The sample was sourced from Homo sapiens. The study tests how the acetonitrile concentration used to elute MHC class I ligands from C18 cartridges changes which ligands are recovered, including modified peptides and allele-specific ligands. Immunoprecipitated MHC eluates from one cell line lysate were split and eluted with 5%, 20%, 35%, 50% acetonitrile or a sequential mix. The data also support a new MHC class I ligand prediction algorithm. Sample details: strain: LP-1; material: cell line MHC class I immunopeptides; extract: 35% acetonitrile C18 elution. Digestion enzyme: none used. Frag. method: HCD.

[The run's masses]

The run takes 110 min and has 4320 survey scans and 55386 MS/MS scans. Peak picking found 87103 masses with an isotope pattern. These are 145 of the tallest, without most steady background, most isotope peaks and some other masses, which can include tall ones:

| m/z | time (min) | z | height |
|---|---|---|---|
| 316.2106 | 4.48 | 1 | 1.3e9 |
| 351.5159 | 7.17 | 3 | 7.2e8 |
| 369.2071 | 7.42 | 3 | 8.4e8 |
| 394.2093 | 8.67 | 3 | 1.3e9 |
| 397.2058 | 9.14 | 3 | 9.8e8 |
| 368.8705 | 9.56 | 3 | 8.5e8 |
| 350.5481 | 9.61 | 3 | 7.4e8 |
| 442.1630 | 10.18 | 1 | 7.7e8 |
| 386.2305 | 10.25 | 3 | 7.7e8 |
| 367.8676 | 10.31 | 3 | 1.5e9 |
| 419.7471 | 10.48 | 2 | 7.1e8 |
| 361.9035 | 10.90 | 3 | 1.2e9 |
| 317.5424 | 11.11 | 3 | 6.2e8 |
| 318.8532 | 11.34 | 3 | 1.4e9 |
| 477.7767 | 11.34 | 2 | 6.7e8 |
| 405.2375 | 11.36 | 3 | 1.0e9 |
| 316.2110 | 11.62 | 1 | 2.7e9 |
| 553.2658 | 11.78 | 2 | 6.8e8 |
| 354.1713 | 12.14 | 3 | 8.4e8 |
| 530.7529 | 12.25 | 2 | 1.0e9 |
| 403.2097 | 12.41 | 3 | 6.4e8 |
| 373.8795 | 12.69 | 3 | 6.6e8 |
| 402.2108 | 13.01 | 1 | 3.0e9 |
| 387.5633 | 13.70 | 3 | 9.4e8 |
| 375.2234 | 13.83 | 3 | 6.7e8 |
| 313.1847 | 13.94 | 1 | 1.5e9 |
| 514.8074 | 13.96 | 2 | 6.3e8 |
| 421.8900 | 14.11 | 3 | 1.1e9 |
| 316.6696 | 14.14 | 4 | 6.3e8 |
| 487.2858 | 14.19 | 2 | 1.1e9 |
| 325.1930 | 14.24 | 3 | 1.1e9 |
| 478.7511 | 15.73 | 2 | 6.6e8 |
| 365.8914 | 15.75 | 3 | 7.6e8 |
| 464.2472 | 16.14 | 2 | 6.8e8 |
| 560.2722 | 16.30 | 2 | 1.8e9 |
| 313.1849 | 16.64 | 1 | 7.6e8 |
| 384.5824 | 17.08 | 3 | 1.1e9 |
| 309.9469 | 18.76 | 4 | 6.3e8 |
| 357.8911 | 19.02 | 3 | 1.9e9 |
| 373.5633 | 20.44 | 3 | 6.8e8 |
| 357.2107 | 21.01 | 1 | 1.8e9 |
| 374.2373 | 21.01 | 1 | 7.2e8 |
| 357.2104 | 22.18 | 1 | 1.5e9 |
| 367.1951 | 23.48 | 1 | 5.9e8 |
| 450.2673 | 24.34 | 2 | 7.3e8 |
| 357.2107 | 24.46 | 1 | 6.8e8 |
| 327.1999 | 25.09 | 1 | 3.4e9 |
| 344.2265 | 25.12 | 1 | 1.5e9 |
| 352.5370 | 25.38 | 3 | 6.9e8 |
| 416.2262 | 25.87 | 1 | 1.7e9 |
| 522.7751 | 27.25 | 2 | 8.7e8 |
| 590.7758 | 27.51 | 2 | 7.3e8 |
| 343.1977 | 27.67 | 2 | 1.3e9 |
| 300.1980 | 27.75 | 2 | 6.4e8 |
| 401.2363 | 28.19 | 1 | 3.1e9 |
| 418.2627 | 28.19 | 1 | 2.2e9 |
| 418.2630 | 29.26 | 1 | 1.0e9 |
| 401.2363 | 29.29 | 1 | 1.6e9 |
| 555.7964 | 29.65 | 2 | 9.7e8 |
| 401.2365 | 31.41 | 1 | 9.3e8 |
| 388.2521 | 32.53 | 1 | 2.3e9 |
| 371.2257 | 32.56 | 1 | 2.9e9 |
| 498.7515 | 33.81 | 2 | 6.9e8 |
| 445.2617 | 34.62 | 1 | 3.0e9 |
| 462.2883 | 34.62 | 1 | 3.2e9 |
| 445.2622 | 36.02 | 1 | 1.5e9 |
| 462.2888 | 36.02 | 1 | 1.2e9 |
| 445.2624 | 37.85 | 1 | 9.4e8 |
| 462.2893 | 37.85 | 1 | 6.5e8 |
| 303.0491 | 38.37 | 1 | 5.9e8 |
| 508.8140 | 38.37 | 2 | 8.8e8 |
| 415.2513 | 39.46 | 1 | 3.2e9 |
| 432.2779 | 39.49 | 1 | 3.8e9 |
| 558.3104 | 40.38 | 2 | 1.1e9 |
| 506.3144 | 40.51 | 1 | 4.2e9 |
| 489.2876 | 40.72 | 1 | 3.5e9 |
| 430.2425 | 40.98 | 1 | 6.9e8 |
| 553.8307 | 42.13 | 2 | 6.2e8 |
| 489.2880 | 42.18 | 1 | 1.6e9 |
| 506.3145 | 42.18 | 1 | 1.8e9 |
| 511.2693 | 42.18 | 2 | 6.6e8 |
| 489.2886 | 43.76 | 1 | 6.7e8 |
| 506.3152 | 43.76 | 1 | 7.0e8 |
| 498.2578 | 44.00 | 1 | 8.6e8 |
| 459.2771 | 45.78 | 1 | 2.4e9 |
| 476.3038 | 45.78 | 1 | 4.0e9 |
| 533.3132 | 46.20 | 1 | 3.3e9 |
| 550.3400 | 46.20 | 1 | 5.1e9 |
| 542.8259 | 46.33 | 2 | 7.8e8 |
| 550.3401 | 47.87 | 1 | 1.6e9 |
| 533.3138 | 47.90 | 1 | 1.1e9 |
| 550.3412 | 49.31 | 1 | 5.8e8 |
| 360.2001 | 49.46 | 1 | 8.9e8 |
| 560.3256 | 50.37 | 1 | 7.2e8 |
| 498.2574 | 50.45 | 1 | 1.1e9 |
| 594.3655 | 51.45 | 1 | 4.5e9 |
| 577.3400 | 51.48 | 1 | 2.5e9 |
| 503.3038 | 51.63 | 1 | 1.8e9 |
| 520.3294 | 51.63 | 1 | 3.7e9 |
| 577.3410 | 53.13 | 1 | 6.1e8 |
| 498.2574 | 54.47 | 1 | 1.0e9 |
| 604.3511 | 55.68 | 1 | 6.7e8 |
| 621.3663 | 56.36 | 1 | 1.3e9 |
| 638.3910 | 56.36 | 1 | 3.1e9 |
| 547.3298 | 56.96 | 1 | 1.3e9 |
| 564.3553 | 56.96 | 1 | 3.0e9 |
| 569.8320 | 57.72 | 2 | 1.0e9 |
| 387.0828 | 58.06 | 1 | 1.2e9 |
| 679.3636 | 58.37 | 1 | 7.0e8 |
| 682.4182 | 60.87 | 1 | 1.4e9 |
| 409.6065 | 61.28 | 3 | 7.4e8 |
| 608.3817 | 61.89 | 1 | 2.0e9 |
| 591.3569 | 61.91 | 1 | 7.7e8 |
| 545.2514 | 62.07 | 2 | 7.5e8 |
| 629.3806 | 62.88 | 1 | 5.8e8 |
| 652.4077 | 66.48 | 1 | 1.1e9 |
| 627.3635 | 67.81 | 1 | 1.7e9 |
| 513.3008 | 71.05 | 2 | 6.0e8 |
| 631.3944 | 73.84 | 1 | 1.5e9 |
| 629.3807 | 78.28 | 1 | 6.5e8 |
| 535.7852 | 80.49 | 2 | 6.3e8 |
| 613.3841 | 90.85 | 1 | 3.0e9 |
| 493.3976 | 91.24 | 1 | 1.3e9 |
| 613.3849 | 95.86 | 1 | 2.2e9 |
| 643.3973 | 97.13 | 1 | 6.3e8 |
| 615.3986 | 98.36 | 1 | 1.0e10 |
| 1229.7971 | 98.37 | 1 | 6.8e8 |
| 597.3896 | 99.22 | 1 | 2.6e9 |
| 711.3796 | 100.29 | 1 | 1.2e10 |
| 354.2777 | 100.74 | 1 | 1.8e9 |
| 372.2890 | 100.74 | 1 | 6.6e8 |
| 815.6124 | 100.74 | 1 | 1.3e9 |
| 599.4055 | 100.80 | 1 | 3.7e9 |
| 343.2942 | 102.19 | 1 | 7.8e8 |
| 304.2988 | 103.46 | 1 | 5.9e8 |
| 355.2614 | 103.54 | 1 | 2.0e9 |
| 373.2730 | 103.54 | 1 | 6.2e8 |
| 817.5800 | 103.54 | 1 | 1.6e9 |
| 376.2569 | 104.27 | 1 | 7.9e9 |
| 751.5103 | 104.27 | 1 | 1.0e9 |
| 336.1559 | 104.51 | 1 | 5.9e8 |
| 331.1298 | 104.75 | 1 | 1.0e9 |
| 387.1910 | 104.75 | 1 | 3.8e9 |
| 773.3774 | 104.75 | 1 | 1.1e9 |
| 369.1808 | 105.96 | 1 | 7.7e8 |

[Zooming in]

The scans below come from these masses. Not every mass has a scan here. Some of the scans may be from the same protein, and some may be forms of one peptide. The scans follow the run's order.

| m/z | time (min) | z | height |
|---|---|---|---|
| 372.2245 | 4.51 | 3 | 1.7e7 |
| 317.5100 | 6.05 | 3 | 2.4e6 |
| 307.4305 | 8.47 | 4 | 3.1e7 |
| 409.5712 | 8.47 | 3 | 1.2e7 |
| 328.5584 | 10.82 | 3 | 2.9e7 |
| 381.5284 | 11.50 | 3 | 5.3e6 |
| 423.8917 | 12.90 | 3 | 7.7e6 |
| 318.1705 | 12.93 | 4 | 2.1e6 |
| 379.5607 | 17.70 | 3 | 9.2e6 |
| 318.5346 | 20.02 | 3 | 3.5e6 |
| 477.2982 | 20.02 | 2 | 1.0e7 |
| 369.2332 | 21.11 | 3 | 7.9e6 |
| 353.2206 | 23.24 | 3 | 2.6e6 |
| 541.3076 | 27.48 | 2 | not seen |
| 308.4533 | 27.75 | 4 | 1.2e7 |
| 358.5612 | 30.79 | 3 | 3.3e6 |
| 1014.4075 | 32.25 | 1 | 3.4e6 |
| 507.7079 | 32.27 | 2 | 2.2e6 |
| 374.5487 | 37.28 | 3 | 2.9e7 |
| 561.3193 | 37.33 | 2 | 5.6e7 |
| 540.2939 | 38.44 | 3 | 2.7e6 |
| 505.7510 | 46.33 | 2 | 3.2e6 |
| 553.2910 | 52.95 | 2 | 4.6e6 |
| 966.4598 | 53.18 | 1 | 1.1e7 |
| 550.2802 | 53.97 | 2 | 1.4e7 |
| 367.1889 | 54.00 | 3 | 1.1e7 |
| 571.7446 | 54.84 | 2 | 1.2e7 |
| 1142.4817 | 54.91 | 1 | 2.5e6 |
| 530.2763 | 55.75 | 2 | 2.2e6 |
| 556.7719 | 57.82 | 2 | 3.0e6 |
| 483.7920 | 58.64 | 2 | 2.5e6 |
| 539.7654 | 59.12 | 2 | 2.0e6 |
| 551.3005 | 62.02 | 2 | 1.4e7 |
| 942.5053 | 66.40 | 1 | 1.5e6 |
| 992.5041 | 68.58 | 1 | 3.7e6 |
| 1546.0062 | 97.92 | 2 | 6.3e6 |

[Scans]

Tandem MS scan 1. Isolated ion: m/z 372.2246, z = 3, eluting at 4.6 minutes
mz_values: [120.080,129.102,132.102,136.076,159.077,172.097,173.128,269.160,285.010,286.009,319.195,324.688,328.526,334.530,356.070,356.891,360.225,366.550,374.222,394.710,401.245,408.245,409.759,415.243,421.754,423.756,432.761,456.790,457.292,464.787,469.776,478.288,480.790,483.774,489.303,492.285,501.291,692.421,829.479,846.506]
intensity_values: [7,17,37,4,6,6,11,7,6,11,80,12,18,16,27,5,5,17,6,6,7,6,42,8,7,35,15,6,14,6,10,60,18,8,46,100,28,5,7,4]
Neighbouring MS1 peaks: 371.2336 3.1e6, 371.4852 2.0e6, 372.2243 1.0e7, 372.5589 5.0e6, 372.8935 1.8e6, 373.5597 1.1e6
Candidates: {"HPRTRVVHL": 0.99}
Source protein: Protein RRP5 homolog (PDCD11, Q14690)
Labelled peaks: {"132.102": "y1", "269.160": "y2", "324.688": "b5^2", "366.550": "prec-NH3^3", "374.222": "b6^2", "415.243": "b7-NH3^2", "423.756": "b7^2", "480.790": "y8-NH3^2", "483.774": "b8-NH3^2", "489.303": "y8^2", "492.285": "b8^2", "829.479": "b7-NH3", "846.506": "b7"}

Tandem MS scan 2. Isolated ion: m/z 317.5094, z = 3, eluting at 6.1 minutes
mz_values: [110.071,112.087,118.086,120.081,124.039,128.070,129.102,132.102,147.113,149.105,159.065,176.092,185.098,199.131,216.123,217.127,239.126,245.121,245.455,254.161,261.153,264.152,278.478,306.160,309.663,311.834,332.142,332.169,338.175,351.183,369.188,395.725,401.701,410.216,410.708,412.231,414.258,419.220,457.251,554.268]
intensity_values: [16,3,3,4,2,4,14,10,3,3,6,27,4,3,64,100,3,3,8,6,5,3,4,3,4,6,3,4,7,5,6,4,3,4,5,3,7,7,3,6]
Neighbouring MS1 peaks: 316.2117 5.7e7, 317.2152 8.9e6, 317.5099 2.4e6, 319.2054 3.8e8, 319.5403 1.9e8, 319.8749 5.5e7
Candidates: {"PRDANHKL": 0.90}
Source protein: Dynein axonemal heavy chain 11 (DNAH11, Q96DT5)
Labelled peaks: {"110.071": "immonium H", "112.087": "immonium R-NH3", "132.102": "y1", "176.092": "b3-H2O^2", "185.098": "b3^2", "199.131": "y3^2", "254.161": "b2", "311.834": "prec-NH3^3", "369.188": "b3", "401.701": "b7-NH3^2", "410.216": "b7^2", "554.268": "b5"}

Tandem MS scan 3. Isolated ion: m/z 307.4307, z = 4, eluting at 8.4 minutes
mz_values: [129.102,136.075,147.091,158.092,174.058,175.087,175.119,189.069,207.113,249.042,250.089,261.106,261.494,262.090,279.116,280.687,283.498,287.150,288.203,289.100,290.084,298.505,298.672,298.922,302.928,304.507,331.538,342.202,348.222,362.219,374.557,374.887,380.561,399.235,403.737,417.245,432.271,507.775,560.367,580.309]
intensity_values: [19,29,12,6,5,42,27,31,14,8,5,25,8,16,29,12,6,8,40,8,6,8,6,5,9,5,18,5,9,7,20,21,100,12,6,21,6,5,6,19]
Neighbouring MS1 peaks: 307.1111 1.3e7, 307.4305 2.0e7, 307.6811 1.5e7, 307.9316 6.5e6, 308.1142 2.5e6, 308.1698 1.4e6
Candidates: {"SFRKKYELR": 0.99}
Source protein: Phosphatidylethanolamine-binding protein 1 (PEBP1, P30086)
Labelled peaks: {"136.075": "immonium Y", "158.092": "y1-NH3", "175.119": "y1", "207.113": "a2", "288.203": "y2", "302.928": "prec-H2O^4", "331.538": "y7^3", "380.561": "y8^3", "399.235": "y3-H2O", "417.245": "y3", "432.271": "int. FRK", "560.367": "int. FRKK", "580.309": "y4"}

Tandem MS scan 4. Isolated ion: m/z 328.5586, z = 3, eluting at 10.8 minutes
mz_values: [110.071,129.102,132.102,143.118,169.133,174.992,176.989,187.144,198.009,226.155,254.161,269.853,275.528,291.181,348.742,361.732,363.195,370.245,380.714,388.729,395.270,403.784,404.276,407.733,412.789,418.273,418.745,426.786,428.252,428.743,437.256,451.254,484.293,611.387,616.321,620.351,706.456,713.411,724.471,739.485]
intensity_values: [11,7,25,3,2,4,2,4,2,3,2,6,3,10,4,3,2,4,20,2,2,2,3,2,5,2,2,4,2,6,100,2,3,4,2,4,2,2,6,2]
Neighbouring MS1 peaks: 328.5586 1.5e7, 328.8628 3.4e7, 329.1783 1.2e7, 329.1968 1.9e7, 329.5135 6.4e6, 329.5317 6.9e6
Candidates: {"KPKGKVTIL": 0.80}
Source protein: Methyl-CpG-binding domain protein 4 (MBD4, O95243), if the peptide is right
Labelled peaks: {"132.102": "y1", "226.155": "b2", "361.732": "b7-NH3^2", "370.245": "b7^2", "418.273": "b8-NH3^2", "426.786": "b8^2", "739.485": "b7"}

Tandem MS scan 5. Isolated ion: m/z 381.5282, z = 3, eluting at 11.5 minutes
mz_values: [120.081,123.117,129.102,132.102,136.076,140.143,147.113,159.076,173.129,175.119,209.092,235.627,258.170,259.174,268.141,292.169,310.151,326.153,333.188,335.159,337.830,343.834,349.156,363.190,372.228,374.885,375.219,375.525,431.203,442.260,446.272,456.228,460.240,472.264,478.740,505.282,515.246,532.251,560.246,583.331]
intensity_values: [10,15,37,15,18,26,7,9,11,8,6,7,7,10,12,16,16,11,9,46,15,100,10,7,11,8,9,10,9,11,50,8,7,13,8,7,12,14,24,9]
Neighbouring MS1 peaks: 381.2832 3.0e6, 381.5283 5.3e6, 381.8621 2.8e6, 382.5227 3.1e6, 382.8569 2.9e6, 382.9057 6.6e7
Candidates: {"[Gln->pyro-Glu]-QRYEHGRTL": 0.99}
Source protein: Zinc finger protein 649 (ZNF649, Q9BS31)
Labelled peaks: {"132.102": "y1", "136.076": "immonium Y", "268.141": "b2", "292.169": "y5^2", "349.156": "b5^2", "372.228": "y3-NH3", "375.525": "prec-H2O^3", "431.203": "b3", "446.272": "y4", "532.251": "a4", "560.246": "b4", "583.331": "y5"}

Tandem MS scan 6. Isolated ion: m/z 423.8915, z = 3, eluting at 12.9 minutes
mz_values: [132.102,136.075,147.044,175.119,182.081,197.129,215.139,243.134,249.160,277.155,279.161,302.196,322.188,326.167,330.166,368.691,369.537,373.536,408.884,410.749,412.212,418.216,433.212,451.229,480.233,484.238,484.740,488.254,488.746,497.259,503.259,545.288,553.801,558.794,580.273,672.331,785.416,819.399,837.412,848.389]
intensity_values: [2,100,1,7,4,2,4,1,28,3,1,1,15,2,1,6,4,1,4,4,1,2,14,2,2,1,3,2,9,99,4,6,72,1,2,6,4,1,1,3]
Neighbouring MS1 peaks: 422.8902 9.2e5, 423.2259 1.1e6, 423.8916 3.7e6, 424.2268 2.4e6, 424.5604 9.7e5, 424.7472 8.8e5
Candidates: {"YLKEREEFR": 0.99}
Source protein: COX assembly mitochondrial protein homolog (CMC1, Q7Z7K0)
Labelled peaks: {"136.075": "immonium Y", "175.119": "y1", "249.160": "a2", "277.155": "b2", "322.188": "y2", "368.691": "y5^2", "369.537": "y8^3", "418.216": "prec-NH3^3", "433.212": "y6^2", "451.229": "y3", "488.254": "y7-H2O^2", "488.746": "y7-NH3^2", "497.259": "y7^2", "545.288": "y8-NH3^2", "553.801": "y8^2", "580.273": "y4", "848.389": "y6-NH3"}

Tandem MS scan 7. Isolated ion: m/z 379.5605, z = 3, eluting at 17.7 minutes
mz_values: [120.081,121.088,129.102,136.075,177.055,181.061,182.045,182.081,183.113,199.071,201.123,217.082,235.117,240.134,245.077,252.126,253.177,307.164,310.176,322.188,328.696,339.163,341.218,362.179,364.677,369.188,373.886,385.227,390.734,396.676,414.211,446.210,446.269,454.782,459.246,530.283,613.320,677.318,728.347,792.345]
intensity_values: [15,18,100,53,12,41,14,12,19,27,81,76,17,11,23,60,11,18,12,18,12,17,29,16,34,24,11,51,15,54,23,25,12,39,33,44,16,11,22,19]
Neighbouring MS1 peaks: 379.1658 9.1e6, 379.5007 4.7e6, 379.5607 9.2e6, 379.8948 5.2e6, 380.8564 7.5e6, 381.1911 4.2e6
Candidates: {"DLKTKIQKY": 0.99}
Source protein: CASP8 and FADD-like apoptosis regulator (CFLAR, O15519)
Labelled peaks: {"136.075": "immonium Y", "182.081": "y1", "201.123": "a2", "310.176": "y2", "341.218": "b6-H2O^2", "373.886": "prec-NH3^3", "390.734": "y6^2", "446.269": "y7-NH3^2", "454.782": "y7^2"}
Likely co-fragmented peptide: DEVDM[Oxidation]AHRF (3+, m/z 379.17): b2 245.077, y2 322.188, y3 459.246, y4 530.283, y5 677.318, y6 792.345

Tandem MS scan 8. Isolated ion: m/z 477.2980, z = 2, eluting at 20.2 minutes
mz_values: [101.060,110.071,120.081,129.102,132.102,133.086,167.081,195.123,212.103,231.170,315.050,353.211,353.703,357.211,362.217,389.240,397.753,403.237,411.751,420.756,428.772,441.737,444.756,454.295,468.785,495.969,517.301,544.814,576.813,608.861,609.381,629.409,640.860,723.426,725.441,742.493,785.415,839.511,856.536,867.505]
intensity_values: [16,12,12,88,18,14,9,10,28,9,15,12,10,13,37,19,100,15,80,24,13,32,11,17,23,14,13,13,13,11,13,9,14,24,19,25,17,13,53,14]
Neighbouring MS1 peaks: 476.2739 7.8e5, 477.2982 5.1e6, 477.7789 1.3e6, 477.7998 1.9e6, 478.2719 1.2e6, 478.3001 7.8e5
Candidates: {"PNLRKNVL": 0.99}
Source protein: Transcription elongation factor A protein 1 (TCEA1, P23193)
Labelled peaks: {"132.102": "y1", "212.103": "b2", "231.170": "y2", "353.211": "b6-H2O^2", "353.703": "b6-NH3^2", "362.217": "b6^2", "403.237": "b7-NH3^2", "411.751": "b7^2", "428.772": "y7^2", "468.785": "prec-NH3^2", "609.381": "b5", "629.409": "y5", "723.426": "b6", "742.493": "y6", "839.511": "y7-NH3", "856.536": "y7"}

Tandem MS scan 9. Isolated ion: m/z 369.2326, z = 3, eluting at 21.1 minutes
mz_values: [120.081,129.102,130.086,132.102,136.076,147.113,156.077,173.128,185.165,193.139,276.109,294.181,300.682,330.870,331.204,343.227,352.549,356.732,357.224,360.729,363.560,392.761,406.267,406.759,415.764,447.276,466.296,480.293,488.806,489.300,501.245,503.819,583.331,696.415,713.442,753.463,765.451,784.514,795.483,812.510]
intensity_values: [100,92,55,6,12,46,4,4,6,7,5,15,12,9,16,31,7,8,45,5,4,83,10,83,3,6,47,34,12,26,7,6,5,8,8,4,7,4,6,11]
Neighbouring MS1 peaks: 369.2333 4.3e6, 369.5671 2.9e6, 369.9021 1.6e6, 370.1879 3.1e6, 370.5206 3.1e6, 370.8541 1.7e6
Candidates: {"RLRSSLVFK": 0.99}
Source protein: Protein FAM83B (FAM83B, Q5T0W9)
Labelled peaks: {"120.081": "immonium F", "129.102": "y1-H2O", "130.086": "y1-NH3", "147.113": "y1", "294.181": "y2", "300.682": "b5^2", "357.224": "b6^2", "363.560": "prec-NH3^3", "406.759": "b7^2", "480.293": "b8^2", "583.331": "b5-NH3", "696.415": "b6-NH3", "713.442": "b6", "784.514": "a7", "795.483": "b7-NH3", "812.510": "b7"}

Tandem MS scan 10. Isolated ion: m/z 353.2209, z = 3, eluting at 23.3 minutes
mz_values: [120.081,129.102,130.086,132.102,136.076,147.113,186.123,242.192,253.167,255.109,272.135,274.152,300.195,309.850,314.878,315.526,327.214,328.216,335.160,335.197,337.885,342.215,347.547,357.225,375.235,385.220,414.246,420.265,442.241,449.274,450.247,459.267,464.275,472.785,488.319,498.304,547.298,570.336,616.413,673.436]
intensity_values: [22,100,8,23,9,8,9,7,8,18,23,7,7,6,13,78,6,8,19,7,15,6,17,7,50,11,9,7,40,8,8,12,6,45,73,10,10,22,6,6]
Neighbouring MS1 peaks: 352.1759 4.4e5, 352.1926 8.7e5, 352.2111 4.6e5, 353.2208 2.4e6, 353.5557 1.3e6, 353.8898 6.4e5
Candidates: {"DRLGKIRSL": 0.99}
Source protein: Leucine-rich repeat and WD repeat-containing protein 1 (LRWD1, Q9UFC0)
Labelled peaks: {"132.102": "y1", "186.123": "int. GK", "255.109": "b2-NH3", "272.135": "b2", "300.195": "y5-NH3^2", "314.878": "y8^3", "327.214": "int. RLG", "328.216": "y6-H2O^2", "342.215": "b6^2", "347.547": "prec-NH3^3", "357.225": "a3", "375.235": "y3", "385.220": "b3", "414.246": "a4", "420.265": "b7^2", "442.241": "b4", "488.319": "y4", "570.336": "b5", "616.413": "y5", "673.436": "y6"}

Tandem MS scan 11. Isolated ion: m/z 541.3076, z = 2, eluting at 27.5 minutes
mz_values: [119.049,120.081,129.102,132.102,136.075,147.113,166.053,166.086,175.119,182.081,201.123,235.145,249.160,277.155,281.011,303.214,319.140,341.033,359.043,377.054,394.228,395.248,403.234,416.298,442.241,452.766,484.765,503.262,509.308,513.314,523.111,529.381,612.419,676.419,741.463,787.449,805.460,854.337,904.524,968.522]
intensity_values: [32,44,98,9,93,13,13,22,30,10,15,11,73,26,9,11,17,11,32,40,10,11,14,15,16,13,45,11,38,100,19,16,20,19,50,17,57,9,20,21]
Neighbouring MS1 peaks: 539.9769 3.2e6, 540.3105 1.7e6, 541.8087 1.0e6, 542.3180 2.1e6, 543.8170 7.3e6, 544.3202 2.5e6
Candidates: {"LYEM[Oxidation]ILKR": 0.99}
Source protein: ADP-ribosylation factor-like protein 4C (ARL4C, P56559) (or a close relative)
Labelled peaks: {"136.075": "immonium Y", "175.119": "y1", "249.160": "a2", "277.155": "b2", "303.214": "y2", "394.228": "y6-H2O^2", "403.234": "y6^2", "416.298": "y3", "452.766": "y7-CH4SO^2", "484.765": "y7^2", "509.308": "prec-CH4SO^2", "529.381": "y4", "612.419": "y5-CH4SO", "676.419": "y5", "741.463": "y6-CH4SO", "787.449": "y6-H2O", "805.460": "y6", "904.524": "y7-CH4SO", "968.522": "y7"}

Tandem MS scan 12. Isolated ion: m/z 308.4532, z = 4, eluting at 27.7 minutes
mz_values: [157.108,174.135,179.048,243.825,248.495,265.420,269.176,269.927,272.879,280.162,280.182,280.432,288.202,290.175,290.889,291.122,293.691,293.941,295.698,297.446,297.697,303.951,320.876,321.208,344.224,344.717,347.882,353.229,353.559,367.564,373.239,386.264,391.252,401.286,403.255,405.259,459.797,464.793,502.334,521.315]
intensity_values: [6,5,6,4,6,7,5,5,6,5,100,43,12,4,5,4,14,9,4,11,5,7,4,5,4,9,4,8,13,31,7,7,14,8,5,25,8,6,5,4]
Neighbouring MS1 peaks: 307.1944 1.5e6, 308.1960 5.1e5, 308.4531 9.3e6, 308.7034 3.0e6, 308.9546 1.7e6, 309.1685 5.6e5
Candidates: {"RRFLRTLRL": 0.90}
Source protein: ATP-dependent DNA helicase PIF1 (PIF1, Q9H611)
Labelled peaks: {"157.108": "b2^2", "243.825": "b5^3", "288.202": "y2", "303.951": "prec-H2O^4", "321.208": "y5-NH3^2", "386.264": "y6^2", "401.286": "y3", "459.797": "y7^2", "502.334": "y4"}

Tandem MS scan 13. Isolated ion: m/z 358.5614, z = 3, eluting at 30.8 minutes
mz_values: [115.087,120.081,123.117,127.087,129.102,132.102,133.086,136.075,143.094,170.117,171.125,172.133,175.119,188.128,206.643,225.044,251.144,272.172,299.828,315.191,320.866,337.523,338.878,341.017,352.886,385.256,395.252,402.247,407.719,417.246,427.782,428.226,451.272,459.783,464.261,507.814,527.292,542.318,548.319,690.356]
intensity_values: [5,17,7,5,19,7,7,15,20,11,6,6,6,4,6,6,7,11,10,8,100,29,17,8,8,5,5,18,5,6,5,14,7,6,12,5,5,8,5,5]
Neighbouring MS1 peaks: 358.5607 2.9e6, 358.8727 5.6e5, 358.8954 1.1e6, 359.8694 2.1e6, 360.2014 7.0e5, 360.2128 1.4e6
Candidates: {"RVRFLGGRL": 0.90}
Source protein: Dynein axonemal heavy chain 11 (DNAH11, Q96DT5)
Labelled peaks: {"120.081": "b2-NH3^2", "132.102": "y1", "206.643": "b3^2", "352.886": "prec-NH3^3", "395.252": "b3-NH3", "402.247": "y4", "542.318": "b4-NH3"}

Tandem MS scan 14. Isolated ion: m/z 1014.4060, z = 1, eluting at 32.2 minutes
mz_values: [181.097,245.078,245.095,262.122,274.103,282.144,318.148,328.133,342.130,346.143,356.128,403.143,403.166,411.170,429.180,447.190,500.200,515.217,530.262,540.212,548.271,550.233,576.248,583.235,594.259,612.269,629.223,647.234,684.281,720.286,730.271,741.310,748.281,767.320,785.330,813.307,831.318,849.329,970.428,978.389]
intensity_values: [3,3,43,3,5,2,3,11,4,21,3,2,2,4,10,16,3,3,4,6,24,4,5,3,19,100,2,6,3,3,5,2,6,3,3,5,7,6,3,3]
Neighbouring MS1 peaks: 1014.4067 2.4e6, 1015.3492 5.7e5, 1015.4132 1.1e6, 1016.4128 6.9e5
Candidates: {"SADEPM[Oxidation]TTF": 0.99}
Source protein: Transcription elongation factor A protein 1 (TCEA1, P23193) (or a close relative)
Labelled peaks: {"245.078": "int. DE", "245.095": "int. PM[Oxidation]", "274.103": "b3", "328.133": "int. PM[Oxidation]T-H2O", "342.130": "int. DEP", "346.143": "int. PM[Oxidation]T", "403.143": "b4", "447.190": "int. PM[Oxidation]TT", "500.200": "b5", "515.217": "y4", "548.271": "y5-CH4SO", "583.235": "b6-CH4SO", "594.259": "y5-H2O", "612.269": "y5", "629.223": "b6-H2O", "647.234": "b6", "684.281": "b7-CH4SO", "720.286": "a7", "730.271": "b7-H2O", "741.310": "y6", "748.281": "b7", "785.330": "b8-CH4SO", "831.318": "b8-H2O", "849.329": "b8"}

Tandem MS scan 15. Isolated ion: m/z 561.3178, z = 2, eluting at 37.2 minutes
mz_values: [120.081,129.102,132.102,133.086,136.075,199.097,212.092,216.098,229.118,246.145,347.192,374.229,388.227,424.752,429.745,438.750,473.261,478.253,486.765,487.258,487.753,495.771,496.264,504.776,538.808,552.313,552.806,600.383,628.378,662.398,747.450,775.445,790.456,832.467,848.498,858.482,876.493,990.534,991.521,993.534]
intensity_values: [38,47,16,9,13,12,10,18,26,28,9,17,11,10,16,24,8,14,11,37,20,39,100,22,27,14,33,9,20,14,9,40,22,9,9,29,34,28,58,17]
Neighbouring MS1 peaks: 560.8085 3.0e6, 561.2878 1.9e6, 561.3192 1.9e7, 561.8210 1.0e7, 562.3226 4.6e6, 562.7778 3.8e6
Candidates: {"KTREIFTNL": 0.99}
Source protein: DENN domain-containing protein 10 (DENND10, Q8TCE6) (or a close relative)
Labelled peaks: {"120.081": "immonium F", "132.102": "y1", "216.098": "int. TN", "229.118": "y2-NH3", "246.145": "y2", "347.192": "y3", "388.227": "b6^2", "429.745": "b7-H2O^2", "438.750": "b7^2", "486.765": "b8-H2O^2", "487.258": "b8-NH3^2", "495.771": "b8^2", "552.313": "prec-H2O^2", "552.806": "prec-NH3^2", "600.383": "a5", "628.378": "b5", "747.450": "a6", "775.445": "b6", "848.498": "a7", "858.482": "b7-H2O", "876.493": "b7", "990.534": "b8", "993.534": "y8"}

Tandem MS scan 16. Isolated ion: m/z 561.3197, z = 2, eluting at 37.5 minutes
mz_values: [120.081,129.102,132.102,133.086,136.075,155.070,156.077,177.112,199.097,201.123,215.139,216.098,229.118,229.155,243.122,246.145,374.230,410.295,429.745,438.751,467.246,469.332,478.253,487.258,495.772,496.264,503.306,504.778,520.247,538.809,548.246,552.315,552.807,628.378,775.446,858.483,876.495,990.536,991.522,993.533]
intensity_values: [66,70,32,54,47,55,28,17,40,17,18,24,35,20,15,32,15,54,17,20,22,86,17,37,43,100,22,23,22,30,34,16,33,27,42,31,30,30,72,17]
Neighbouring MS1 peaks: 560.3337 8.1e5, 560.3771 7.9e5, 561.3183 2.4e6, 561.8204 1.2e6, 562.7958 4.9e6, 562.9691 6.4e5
The same precursor as scan 15 and at about the same time. Recurring here: scan 15's b6, b7, b7^2, b8, b8^2, y1, y2 and y8.
Candidates: {"KTREIFTNL": 0.99}
Source protein: DENN domain-containing protein 10 (DENND10, Q8TCE6) (or a close relative)
Labelled peaks: {"120.081": "immonium F", "132.102": "y1", "229.118": "y2-NH3", "246.145": "y2", "429.745": "b7-H2O^2", "438.751": "b7^2", "487.258": "b8-NH3^2", "495.772": "b8^2", "552.315": "prec-H2O^2", "552.807": "prec-NH3^2", "628.378": "b5", "775.446": "b6", "858.483": "b7-H2O", "876.495": "b7", "990.536": "b8", "993.533": "y8"}

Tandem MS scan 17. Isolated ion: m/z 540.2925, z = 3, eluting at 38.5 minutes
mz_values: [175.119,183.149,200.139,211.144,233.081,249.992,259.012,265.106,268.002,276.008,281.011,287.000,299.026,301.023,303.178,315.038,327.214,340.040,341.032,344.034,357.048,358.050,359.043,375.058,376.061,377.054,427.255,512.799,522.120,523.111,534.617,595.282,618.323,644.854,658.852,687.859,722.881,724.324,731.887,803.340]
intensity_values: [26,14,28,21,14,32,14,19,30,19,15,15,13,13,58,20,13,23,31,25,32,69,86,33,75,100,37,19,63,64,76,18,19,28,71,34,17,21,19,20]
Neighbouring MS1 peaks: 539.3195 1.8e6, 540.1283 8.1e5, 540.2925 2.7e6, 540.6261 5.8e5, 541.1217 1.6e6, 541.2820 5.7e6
Candidates: {"NIRLRLEEYEQR": 0.99}
Source protein: Microtubule-actin cross-linking factor 1, isoforms 1/2/3/4/5 (MACF1, Q9UPN3)
Labelled peaks: {"175.119": "y1", "200.139": "a2", "303.178": "y2", "327.214": "b5^2", "512.799": "b8^2", "534.617": "prec-NH3^3", "595.282": "y4", "618.323": "y9^2", "658.852": "b10^2", "687.859": "y10-NH3^2", "722.881": "b11^2", "724.324": "y5"}

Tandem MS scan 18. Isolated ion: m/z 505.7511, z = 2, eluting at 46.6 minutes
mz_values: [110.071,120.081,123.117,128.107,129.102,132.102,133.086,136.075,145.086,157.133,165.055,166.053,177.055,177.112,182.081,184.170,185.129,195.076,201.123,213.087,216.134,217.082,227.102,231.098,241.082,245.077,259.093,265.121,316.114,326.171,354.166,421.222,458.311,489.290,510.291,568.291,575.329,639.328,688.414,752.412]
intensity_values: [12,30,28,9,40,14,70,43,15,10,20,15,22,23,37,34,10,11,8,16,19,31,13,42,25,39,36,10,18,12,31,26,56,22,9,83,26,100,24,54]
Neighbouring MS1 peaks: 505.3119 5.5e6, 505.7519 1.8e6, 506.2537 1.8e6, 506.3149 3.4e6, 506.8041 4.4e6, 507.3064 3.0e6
Candidates: {"EELAFRVM[Oxidation]": 0.99}
Source protein: Microtubule-actin cross-linking factor 1, isoforms 1/2/3/4/5 (MACF1, Q9UPN3)
Labelled peaks: {"120.081": "immonium F", "166.053": "y1", "201.123": "y2-CH4SO", "231.098": "a2", "241.082": "b2-H2O", "259.093": "b2", "265.121": "y2", "354.166": "b3-H2O", "421.222": "y3", "568.291": "y4", "575.329": "y5-CH4SO", "639.328": "y5", "688.414": "y6-CH4SO", "752.412": "y6"}

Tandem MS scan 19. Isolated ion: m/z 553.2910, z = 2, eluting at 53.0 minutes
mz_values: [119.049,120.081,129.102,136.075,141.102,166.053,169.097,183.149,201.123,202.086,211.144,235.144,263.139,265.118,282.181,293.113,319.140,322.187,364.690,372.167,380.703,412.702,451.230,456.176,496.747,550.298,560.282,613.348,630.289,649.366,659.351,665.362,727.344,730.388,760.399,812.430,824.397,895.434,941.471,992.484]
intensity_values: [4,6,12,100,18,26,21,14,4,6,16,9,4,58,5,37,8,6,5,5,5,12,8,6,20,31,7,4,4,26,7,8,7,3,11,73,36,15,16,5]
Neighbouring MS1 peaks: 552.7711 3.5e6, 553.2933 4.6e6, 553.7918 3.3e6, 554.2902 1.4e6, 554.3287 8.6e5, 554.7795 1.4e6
Candidates: {"LPAPPHIDVM[Oxidation]": 0.99}
Source protein: Nuclear cap-binding protein subunit 1 (NCBP1, Q09161)
Labelled peaks: {"166.053": "y1", "183.149": "a2", "201.123": "y2-CH4SO", "211.144": "b2", "265.118": "y2", "282.181": "b3", "380.703": "y7-CH4SO^2", "412.702": "y7^2", "496.747": "y9^2", "560.282": "int. PPHID", "613.348": "b6", "630.289": "y5", "659.351": "int. PPHIDV", "727.344": "y6", "760.399": "y7-CH4SO", "824.397": "y7", "895.434": "y8", "992.484": "y9"}

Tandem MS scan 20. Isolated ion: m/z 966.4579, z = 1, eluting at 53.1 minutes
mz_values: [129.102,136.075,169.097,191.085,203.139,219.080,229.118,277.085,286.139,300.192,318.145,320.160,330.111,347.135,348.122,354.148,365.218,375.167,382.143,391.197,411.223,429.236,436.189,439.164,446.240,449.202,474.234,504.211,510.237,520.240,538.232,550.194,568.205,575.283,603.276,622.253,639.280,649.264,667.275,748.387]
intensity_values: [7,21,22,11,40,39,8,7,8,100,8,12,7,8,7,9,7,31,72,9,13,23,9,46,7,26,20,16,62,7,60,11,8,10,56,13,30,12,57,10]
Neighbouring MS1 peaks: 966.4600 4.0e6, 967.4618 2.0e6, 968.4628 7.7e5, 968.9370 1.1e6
Candidates: {"M[Oxidation]AYGVEPAL": 0.99}
Source protein: Bromodomain adjacent to zinc finger domain protein 2A (BAZ2A, Q9UIF9)
Labelled peaks: {"136.075": "immonium Y", "169.097": "int. PA", "191.085": "a2", "203.139": "y2", "219.080": "b2", "229.118": "int. VE", "286.139": "int. GVE", "300.192": "y3", "318.145": "b3-CH4SO", "320.160": "int. YGV", "354.148": "a3", "375.167": "b4-CH4SO", "382.143": "b3", "391.197": "int. AYGV", "411.223": "y4-H2O", "429.236": "y4", "439.164": "b4", "449.202": "int. YGVE", "474.234": "b5-CH4SO", "510.237": "a5", "538.232": "b5", "603.276": "b6-CH4SO", "639.280": "a6", "649.264": "b6-H2O", "667.275": "b6", "748.387": "y7"}

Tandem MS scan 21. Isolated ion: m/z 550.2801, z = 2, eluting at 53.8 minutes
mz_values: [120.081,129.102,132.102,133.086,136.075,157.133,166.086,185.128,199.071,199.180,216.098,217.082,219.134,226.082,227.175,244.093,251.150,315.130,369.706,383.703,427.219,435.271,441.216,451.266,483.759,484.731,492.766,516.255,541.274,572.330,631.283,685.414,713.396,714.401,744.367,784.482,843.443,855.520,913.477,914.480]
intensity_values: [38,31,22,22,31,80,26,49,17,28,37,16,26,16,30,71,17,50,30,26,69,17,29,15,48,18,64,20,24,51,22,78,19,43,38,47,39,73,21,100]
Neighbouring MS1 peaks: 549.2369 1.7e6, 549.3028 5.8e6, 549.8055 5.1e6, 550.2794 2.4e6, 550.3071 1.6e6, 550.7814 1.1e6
Candidates: {"DPFRDLHSL": 0.99}
Source protein: CDK5 regulatory subunit-associated protein 2 (CDK5RAP2, Q96SN8)
Labelled peaks: {"120.081": "immonium F", "132.102": "y1", "219.134": "y2", "441.216": "b7^2", "451.266": "y4-H2O", "483.759": "y8-H2O^2", "484.731": "b8^2", "492.766": "y8^2", "516.255": "b4", "541.274": "prec-H2O^2", "631.283": "b5", "744.367": "b6"}

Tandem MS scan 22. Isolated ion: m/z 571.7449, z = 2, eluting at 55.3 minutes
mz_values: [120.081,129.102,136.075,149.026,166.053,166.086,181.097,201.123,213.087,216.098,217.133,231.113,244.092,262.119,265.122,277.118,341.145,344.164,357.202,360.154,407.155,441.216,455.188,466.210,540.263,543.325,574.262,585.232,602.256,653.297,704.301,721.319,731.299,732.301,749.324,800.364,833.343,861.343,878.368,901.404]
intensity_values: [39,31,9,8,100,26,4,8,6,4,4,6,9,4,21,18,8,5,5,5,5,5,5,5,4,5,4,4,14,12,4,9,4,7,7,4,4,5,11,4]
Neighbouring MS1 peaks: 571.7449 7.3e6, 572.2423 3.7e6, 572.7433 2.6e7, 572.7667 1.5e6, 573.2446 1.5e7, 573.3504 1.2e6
Candidates: {"FPDQNFEVM[Oxidation]": 0.99}
Source protein: Bromodomain adjacent to zinc finger domain protein 2A (BAZ2A, Q9UIF9)
Labelled peaks: {"120.081": "immonium F", "166.053": "y1", "201.123": "y2-CH4SO", "213.087": "int. PD", "216.098": "int. DQ-CO", "217.133": "a2", "244.092": "int. DQ", "262.119": "int. NF", "265.122": "y2", "277.118": "int. FE", "341.145": "int. PDQ", "360.154": "b3", "455.188": "int. PDQN", "574.262": "a5", "585.232": "b5-NH3", "602.256": "b5", "731.299": "int. PDQNFE", "732.301": "b6-NH3", "749.324": "b6", "861.343": "b7-NH3", "878.368": "b7"}

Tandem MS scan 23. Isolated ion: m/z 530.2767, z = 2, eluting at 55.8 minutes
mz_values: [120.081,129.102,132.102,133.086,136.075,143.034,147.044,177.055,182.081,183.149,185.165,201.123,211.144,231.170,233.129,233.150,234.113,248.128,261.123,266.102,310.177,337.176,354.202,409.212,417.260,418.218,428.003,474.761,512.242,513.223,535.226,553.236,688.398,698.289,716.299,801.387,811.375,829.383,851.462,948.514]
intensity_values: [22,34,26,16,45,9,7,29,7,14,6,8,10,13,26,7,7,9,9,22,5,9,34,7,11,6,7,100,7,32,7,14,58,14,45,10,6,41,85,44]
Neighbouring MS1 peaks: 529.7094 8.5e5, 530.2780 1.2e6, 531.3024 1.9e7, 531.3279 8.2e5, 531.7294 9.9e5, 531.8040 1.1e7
Candidates: {"HAQDTYLVL": 0.95}
Source protein: Erythropoietin receptor (EPOR, P19235)
Labelled peaks: {"132.102": "y1", "136.075": "immonium Y", "231.170": "y2", "535.226": "b5-H2O", "553.236": "b5", "698.289": "b6-H2O", "716.299": "b6", "801.387": "a7", "811.375": "b7-H2O", "829.383": "b7"}

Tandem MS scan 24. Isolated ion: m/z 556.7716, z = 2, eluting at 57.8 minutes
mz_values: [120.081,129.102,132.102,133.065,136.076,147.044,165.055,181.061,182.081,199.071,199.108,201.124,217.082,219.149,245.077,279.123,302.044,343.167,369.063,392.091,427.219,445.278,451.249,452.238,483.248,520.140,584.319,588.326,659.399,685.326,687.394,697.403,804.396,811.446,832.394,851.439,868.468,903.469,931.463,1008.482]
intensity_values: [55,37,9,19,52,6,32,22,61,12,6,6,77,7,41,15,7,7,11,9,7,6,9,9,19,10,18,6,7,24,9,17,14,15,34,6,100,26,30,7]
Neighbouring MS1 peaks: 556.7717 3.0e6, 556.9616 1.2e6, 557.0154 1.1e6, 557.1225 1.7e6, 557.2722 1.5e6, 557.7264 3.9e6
Candidates: {"DEGNLRFVY": 0.99}
Source protein: Microtubule-actin cross-linking factor 1, isoforms 1/2/3/4/5 (MACF1, Q9UPN3)
Labelled peaks: {"120.081": "immonium F", "136.076": "immonium Y", "182.081": "y1", "217.082": "a2", "245.077": "b2", "343.167": "b6^2", "584.319": "y4", "685.326": "b6", "697.403": "y5", "804.396": "a7", "811.446": "y6", "832.394": "b7", "851.439": "y7-NH3", "868.468": "y7", "903.469": "a8", "931.463": "b8"}

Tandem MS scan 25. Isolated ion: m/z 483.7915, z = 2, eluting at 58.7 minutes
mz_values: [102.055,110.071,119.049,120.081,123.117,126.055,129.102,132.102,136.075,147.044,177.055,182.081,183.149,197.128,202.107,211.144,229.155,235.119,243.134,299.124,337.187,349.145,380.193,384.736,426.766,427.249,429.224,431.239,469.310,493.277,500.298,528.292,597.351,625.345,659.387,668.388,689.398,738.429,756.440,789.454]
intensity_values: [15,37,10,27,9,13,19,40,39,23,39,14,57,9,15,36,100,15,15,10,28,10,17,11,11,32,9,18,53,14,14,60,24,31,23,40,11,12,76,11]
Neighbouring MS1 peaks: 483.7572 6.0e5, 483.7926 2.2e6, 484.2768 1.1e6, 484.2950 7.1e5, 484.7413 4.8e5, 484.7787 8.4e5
Candidates: {"LPPPPHVPL": 0.98}
Source protein: Structure-specific endonuclease subunit SLX1 (SLX1A, Q9BQ83)
Labelled peaks: {"110.071": "immonium H", "132.102": "y1", "183.149": "a2", "211.144": "b2", "229.155": "y2", "427.249": "y8^2", "429.224": "int. PPPH", "431.239": "int. PPHV", "528.292": "int. PPPHV", "625.345": "int. PPPPHV", "659.387": "y6", "738.429": "b7", "756.440": "y7"}

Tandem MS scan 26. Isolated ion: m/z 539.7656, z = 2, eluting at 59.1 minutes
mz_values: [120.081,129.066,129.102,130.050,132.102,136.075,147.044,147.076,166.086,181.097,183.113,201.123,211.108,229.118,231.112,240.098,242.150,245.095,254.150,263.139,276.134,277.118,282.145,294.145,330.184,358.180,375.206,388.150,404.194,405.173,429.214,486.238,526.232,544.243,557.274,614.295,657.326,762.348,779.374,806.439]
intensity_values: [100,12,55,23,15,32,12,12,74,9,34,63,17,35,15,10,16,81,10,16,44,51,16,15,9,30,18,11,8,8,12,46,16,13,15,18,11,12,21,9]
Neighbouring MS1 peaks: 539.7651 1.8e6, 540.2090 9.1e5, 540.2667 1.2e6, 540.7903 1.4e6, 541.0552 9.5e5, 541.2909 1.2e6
Candidates: {"EVAPM[Oxidation]LQQF": 0.99}
Source protein: Transportin-1 (TNPO1, Q92973) (or a close relative)
Labelled peaks: {"120.081": "immonium F", "166.086": "y1", "201.123": "a2", "211.108": "b2-H2O", "229.118": "b2", "242.150": "int. LQ", "245.095": "int. PM[Oxidation]", "276.134": "y2-H2O", "277.118": "y2-NH3", "282.145": "b3-H2O", "294.145": "y2", "358.180": "int. PM[Oxidation]L", "404.194": "y3-H2O", "405.173": "y3-NH3", "429.214": "int. APM[Oxidation]L", "486.238": "int. PM[Oxidation]LQ", "526.232": "b5-H2O", "544.243": "b5", "614.295": "int. PM[Oxidation]LQQ", "657.326": "b6", "762.348": "y6-NH3", "779.374": "y6"}

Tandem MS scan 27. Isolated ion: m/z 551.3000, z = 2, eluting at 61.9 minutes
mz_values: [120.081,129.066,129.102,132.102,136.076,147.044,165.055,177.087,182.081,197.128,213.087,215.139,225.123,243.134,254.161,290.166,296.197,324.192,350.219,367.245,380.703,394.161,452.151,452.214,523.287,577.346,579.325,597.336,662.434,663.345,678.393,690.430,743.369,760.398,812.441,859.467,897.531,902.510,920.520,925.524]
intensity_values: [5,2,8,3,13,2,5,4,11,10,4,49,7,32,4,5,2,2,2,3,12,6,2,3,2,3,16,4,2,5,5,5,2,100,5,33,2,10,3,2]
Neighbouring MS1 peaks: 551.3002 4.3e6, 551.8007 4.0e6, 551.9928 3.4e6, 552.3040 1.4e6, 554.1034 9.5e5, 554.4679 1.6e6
Candidates: {"EIVPRLPDY": 0.99}
Source protein: E3 ubiquitin-protein ligase RNF126 (RNF126, Q9BV68)
Labelled peaks: {"136.076": "immonium Y", "182.081": "y1", "197.128": "int. VP", "213.087": "int. PD", "215.139": "a2", "225.123": "b2-H2O", "243.134": "b2", "254.161": "int. PR", "324.192": "b3-H2O", "367.245": "int. PRL", "380.703": "y6^2", "394.161": "y3", "577.346": "b5-H2O", "579.325": "int. PRLPD", "663.345": "y5", "690.430": "b6-H2O", "743.369": "y6-NH3", "760.398": "y6", "859.467": "y7", "902.510": "b8-H2O", "920.520": "b8"}

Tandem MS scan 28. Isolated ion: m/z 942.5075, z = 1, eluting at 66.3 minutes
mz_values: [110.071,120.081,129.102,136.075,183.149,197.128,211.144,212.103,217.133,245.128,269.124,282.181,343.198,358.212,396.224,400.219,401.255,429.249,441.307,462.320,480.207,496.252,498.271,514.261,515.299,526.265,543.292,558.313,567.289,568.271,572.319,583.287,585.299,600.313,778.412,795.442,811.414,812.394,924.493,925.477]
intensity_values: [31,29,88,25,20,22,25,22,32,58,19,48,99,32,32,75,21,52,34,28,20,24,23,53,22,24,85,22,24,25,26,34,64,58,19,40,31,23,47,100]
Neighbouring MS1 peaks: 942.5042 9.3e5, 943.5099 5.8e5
Candidates: {"FPIANGPNL": 0.99}
Source protein: Ubiquitin-protein ligase E3C (UBE3C, Q15386)
Labelled peaks: {"120.081": "immonium F", "183.149": "int. PI-CO", "211.144": "int. PI", "212.103": "int. PN", "217.133": "a2", "245.128": "b2", "269.124": "int. NGP", "282.181": "int. PIA", "343.198": "y3", "358.212": "b3", "396.224": "int. PIAN", "400.219": "y4", "401.255": "a4", "429.249": "b4", "514.261": "y5", "515.299": "a5", "526.265": "b5-NH3", "543.292": "b5", "568.271": "y6-NH3", "572.319": "a6", "583.287": "b6-NH3", "585.299": "y6", "600.313": "b6", "778.412": "y8-NH3", "795.442": "y8", "811.414": "b8", "924.493": "prec-H2O", "925.477": "prec-NH3"}

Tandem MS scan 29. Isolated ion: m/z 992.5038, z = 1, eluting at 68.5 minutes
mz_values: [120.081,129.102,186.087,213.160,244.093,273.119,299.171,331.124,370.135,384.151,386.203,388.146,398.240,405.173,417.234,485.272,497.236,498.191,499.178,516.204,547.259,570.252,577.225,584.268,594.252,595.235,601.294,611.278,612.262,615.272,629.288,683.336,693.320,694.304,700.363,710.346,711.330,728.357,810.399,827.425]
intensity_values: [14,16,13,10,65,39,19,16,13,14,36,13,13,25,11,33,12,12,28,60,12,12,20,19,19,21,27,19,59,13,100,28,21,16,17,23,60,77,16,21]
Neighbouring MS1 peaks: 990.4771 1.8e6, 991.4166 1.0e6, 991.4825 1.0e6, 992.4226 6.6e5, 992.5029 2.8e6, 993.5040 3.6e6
Candidates: {"NESGQLVVF": 0.98}
Source protein: Translocating chain-associated membrane protein 2 (TRAM2, Q15035)
Labelled peaks: {"120.081": "immonium F", "186.087": "int. GQ", "213.160": "int. LV", "244.093": "b2", "273.119": "int. SGQ", "299.171": "int. GQL", "331.124": "b3", "370.135": "b4-H2O", "386.203": "int. SGQL", "388.146": "b4", "398.240": "int. GQLV", "498.191": "b5-H2O", "499.178": "b5-NH3", "516.204": "b5", "601.294": "a6", "611.278": "b6-H2O", "612.262": "b6-NH3", "629.288": "b6", "700.363": "a7", "710.346": "b7-H2O", "711.330": "b7-NH3", "728.357": "b7", "810.399": "b8-NH3", "827.425": "b8"}

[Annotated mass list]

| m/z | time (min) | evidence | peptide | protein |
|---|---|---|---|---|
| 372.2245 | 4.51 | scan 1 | HPRTRVVHL | PDCD11 |
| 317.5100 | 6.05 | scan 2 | PRDANHKL | DNAH11 |
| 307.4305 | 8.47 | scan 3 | SFRKKYELR | PEBP1 |
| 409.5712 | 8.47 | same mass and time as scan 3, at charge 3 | SFRKKYELR | PEBP1 |
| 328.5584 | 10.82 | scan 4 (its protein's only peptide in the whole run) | KPKGKVTIL (uncertain) | MBD4, if the peptide is right (rests on one peptide) |
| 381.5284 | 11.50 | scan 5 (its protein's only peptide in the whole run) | [Gln->pyro-Glu]-QRYEHGRTL | ZNF649 (rests on one peptide) |
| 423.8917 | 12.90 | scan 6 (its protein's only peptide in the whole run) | YLKEREEFR | CMC1 (rests on one peptide) |
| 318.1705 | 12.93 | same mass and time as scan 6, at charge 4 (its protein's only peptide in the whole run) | YLKEREEFR | CMC1 (rests on one peptide) |
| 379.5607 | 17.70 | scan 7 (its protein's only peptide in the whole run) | DLKTKIQKY | CFLAR (rests on one peptide) |
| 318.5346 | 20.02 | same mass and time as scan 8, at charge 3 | PNLRKNVL | TCEA1 |
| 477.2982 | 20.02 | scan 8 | PNLRKNVL | TCEA1 |
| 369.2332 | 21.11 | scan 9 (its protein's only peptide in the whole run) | RLRSSLVFK | FAM83B (rests on one peptide) |
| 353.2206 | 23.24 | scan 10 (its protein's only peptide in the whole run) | DRLGKIRSL | LRWD1 (rests on one peptide) |
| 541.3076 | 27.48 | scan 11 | LYEM[Oxidation]ILKR | ARL4C (or a close relative) |
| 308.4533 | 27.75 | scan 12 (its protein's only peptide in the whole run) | RRFLRTLRL | PIF1 (rests on one peptide) |
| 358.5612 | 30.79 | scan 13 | RVRFLGGRL | DNAH11 |
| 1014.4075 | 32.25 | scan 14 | SADEPM[Oxidation]TTF | TCEA1 (or a close relative) |
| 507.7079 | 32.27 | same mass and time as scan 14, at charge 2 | SADEPM[Oxidation]TTF | TCEA1 (or a close relative) |
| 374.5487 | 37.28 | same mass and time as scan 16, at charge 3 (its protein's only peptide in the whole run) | KTREIFTNL | DENND10 (or a close relative) (rests on one peptide) |
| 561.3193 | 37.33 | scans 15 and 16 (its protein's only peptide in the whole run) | KTREIFTNL | DENND10 (or a close relative) (rests on one peptide) |
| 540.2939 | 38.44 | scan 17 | NIRLRLEEYEQR | MACF1 |
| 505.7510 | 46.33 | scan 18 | EELAFRVM[Oxidation] | MACF1 |
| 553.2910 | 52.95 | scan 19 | LPAPPHIDVM[Oxidation] | NCBP1 |
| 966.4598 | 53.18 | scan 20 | M[Oxidation]AYGVEPAL | BAZ2A |
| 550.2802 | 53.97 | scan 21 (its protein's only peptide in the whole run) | DPFRDLHSL | CDK5RAP2 (rests on one peptide) |
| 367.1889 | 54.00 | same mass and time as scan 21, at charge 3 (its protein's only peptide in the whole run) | DPFRDLHSL | CDK5RAP2 (rests on one peptide) |
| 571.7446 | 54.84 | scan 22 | FPDQNFEVM[Oxidation] | BAZ2A |
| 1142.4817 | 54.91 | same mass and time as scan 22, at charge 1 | FPDQNFEVM[Oxidation] | BAZ2A |
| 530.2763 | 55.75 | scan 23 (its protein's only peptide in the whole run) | HAQDTYLVL | EPOR (rests on one peptide) |
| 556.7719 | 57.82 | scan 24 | DEGNLRFVY | MACF1 |
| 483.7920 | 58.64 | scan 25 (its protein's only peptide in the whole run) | LPPPPHVPL | SLX1A (rests on one peptide) |
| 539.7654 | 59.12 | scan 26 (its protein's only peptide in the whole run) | EVAPM[Oxidation]LQQF | TNPO1 (or a close relative) (rests on one peptide) |
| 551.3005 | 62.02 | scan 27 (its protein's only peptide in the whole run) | EIVPRLPDY | RNF126 (rests on one peptide) |
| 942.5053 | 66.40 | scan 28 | FPIANGPNL | UBE3C |
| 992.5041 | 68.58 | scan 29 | NESGQLVVF | TRAM2 |
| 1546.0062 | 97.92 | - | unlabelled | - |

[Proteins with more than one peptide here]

- Scans 2 and 13: 2 peptides of Dynein axonemal heavy chain 11 (DNAH11, Q96DT5). These scans cover residues 58-66 and 119-126 of its 4516 residues.
- Scans 8 and 14: 2 peptides of Transcription elongation factor A protein 1 (TCEA1, P23193). These scans cover residues 204-211 and 280-288 of its 301 residues. 1 of the peptides could also come from a close relative.
- Scans 17, 18 and 24: 3 peptides of Microtubule-actin cross-linking factor 1, isoforms 1/2/3/4/5 (MACF1, Q9UPN3). These scans cover residues 503-510, 582-590 and 1055-1066 of its 7388 residues.
- Scans 20 and 22: 2 peptides of Bromodomain adjacent to zinc finger domain protein 2A (BAZ2A, Q9UIF9). These scans cover residues 171-179 and 946-954 of its 1905 residues.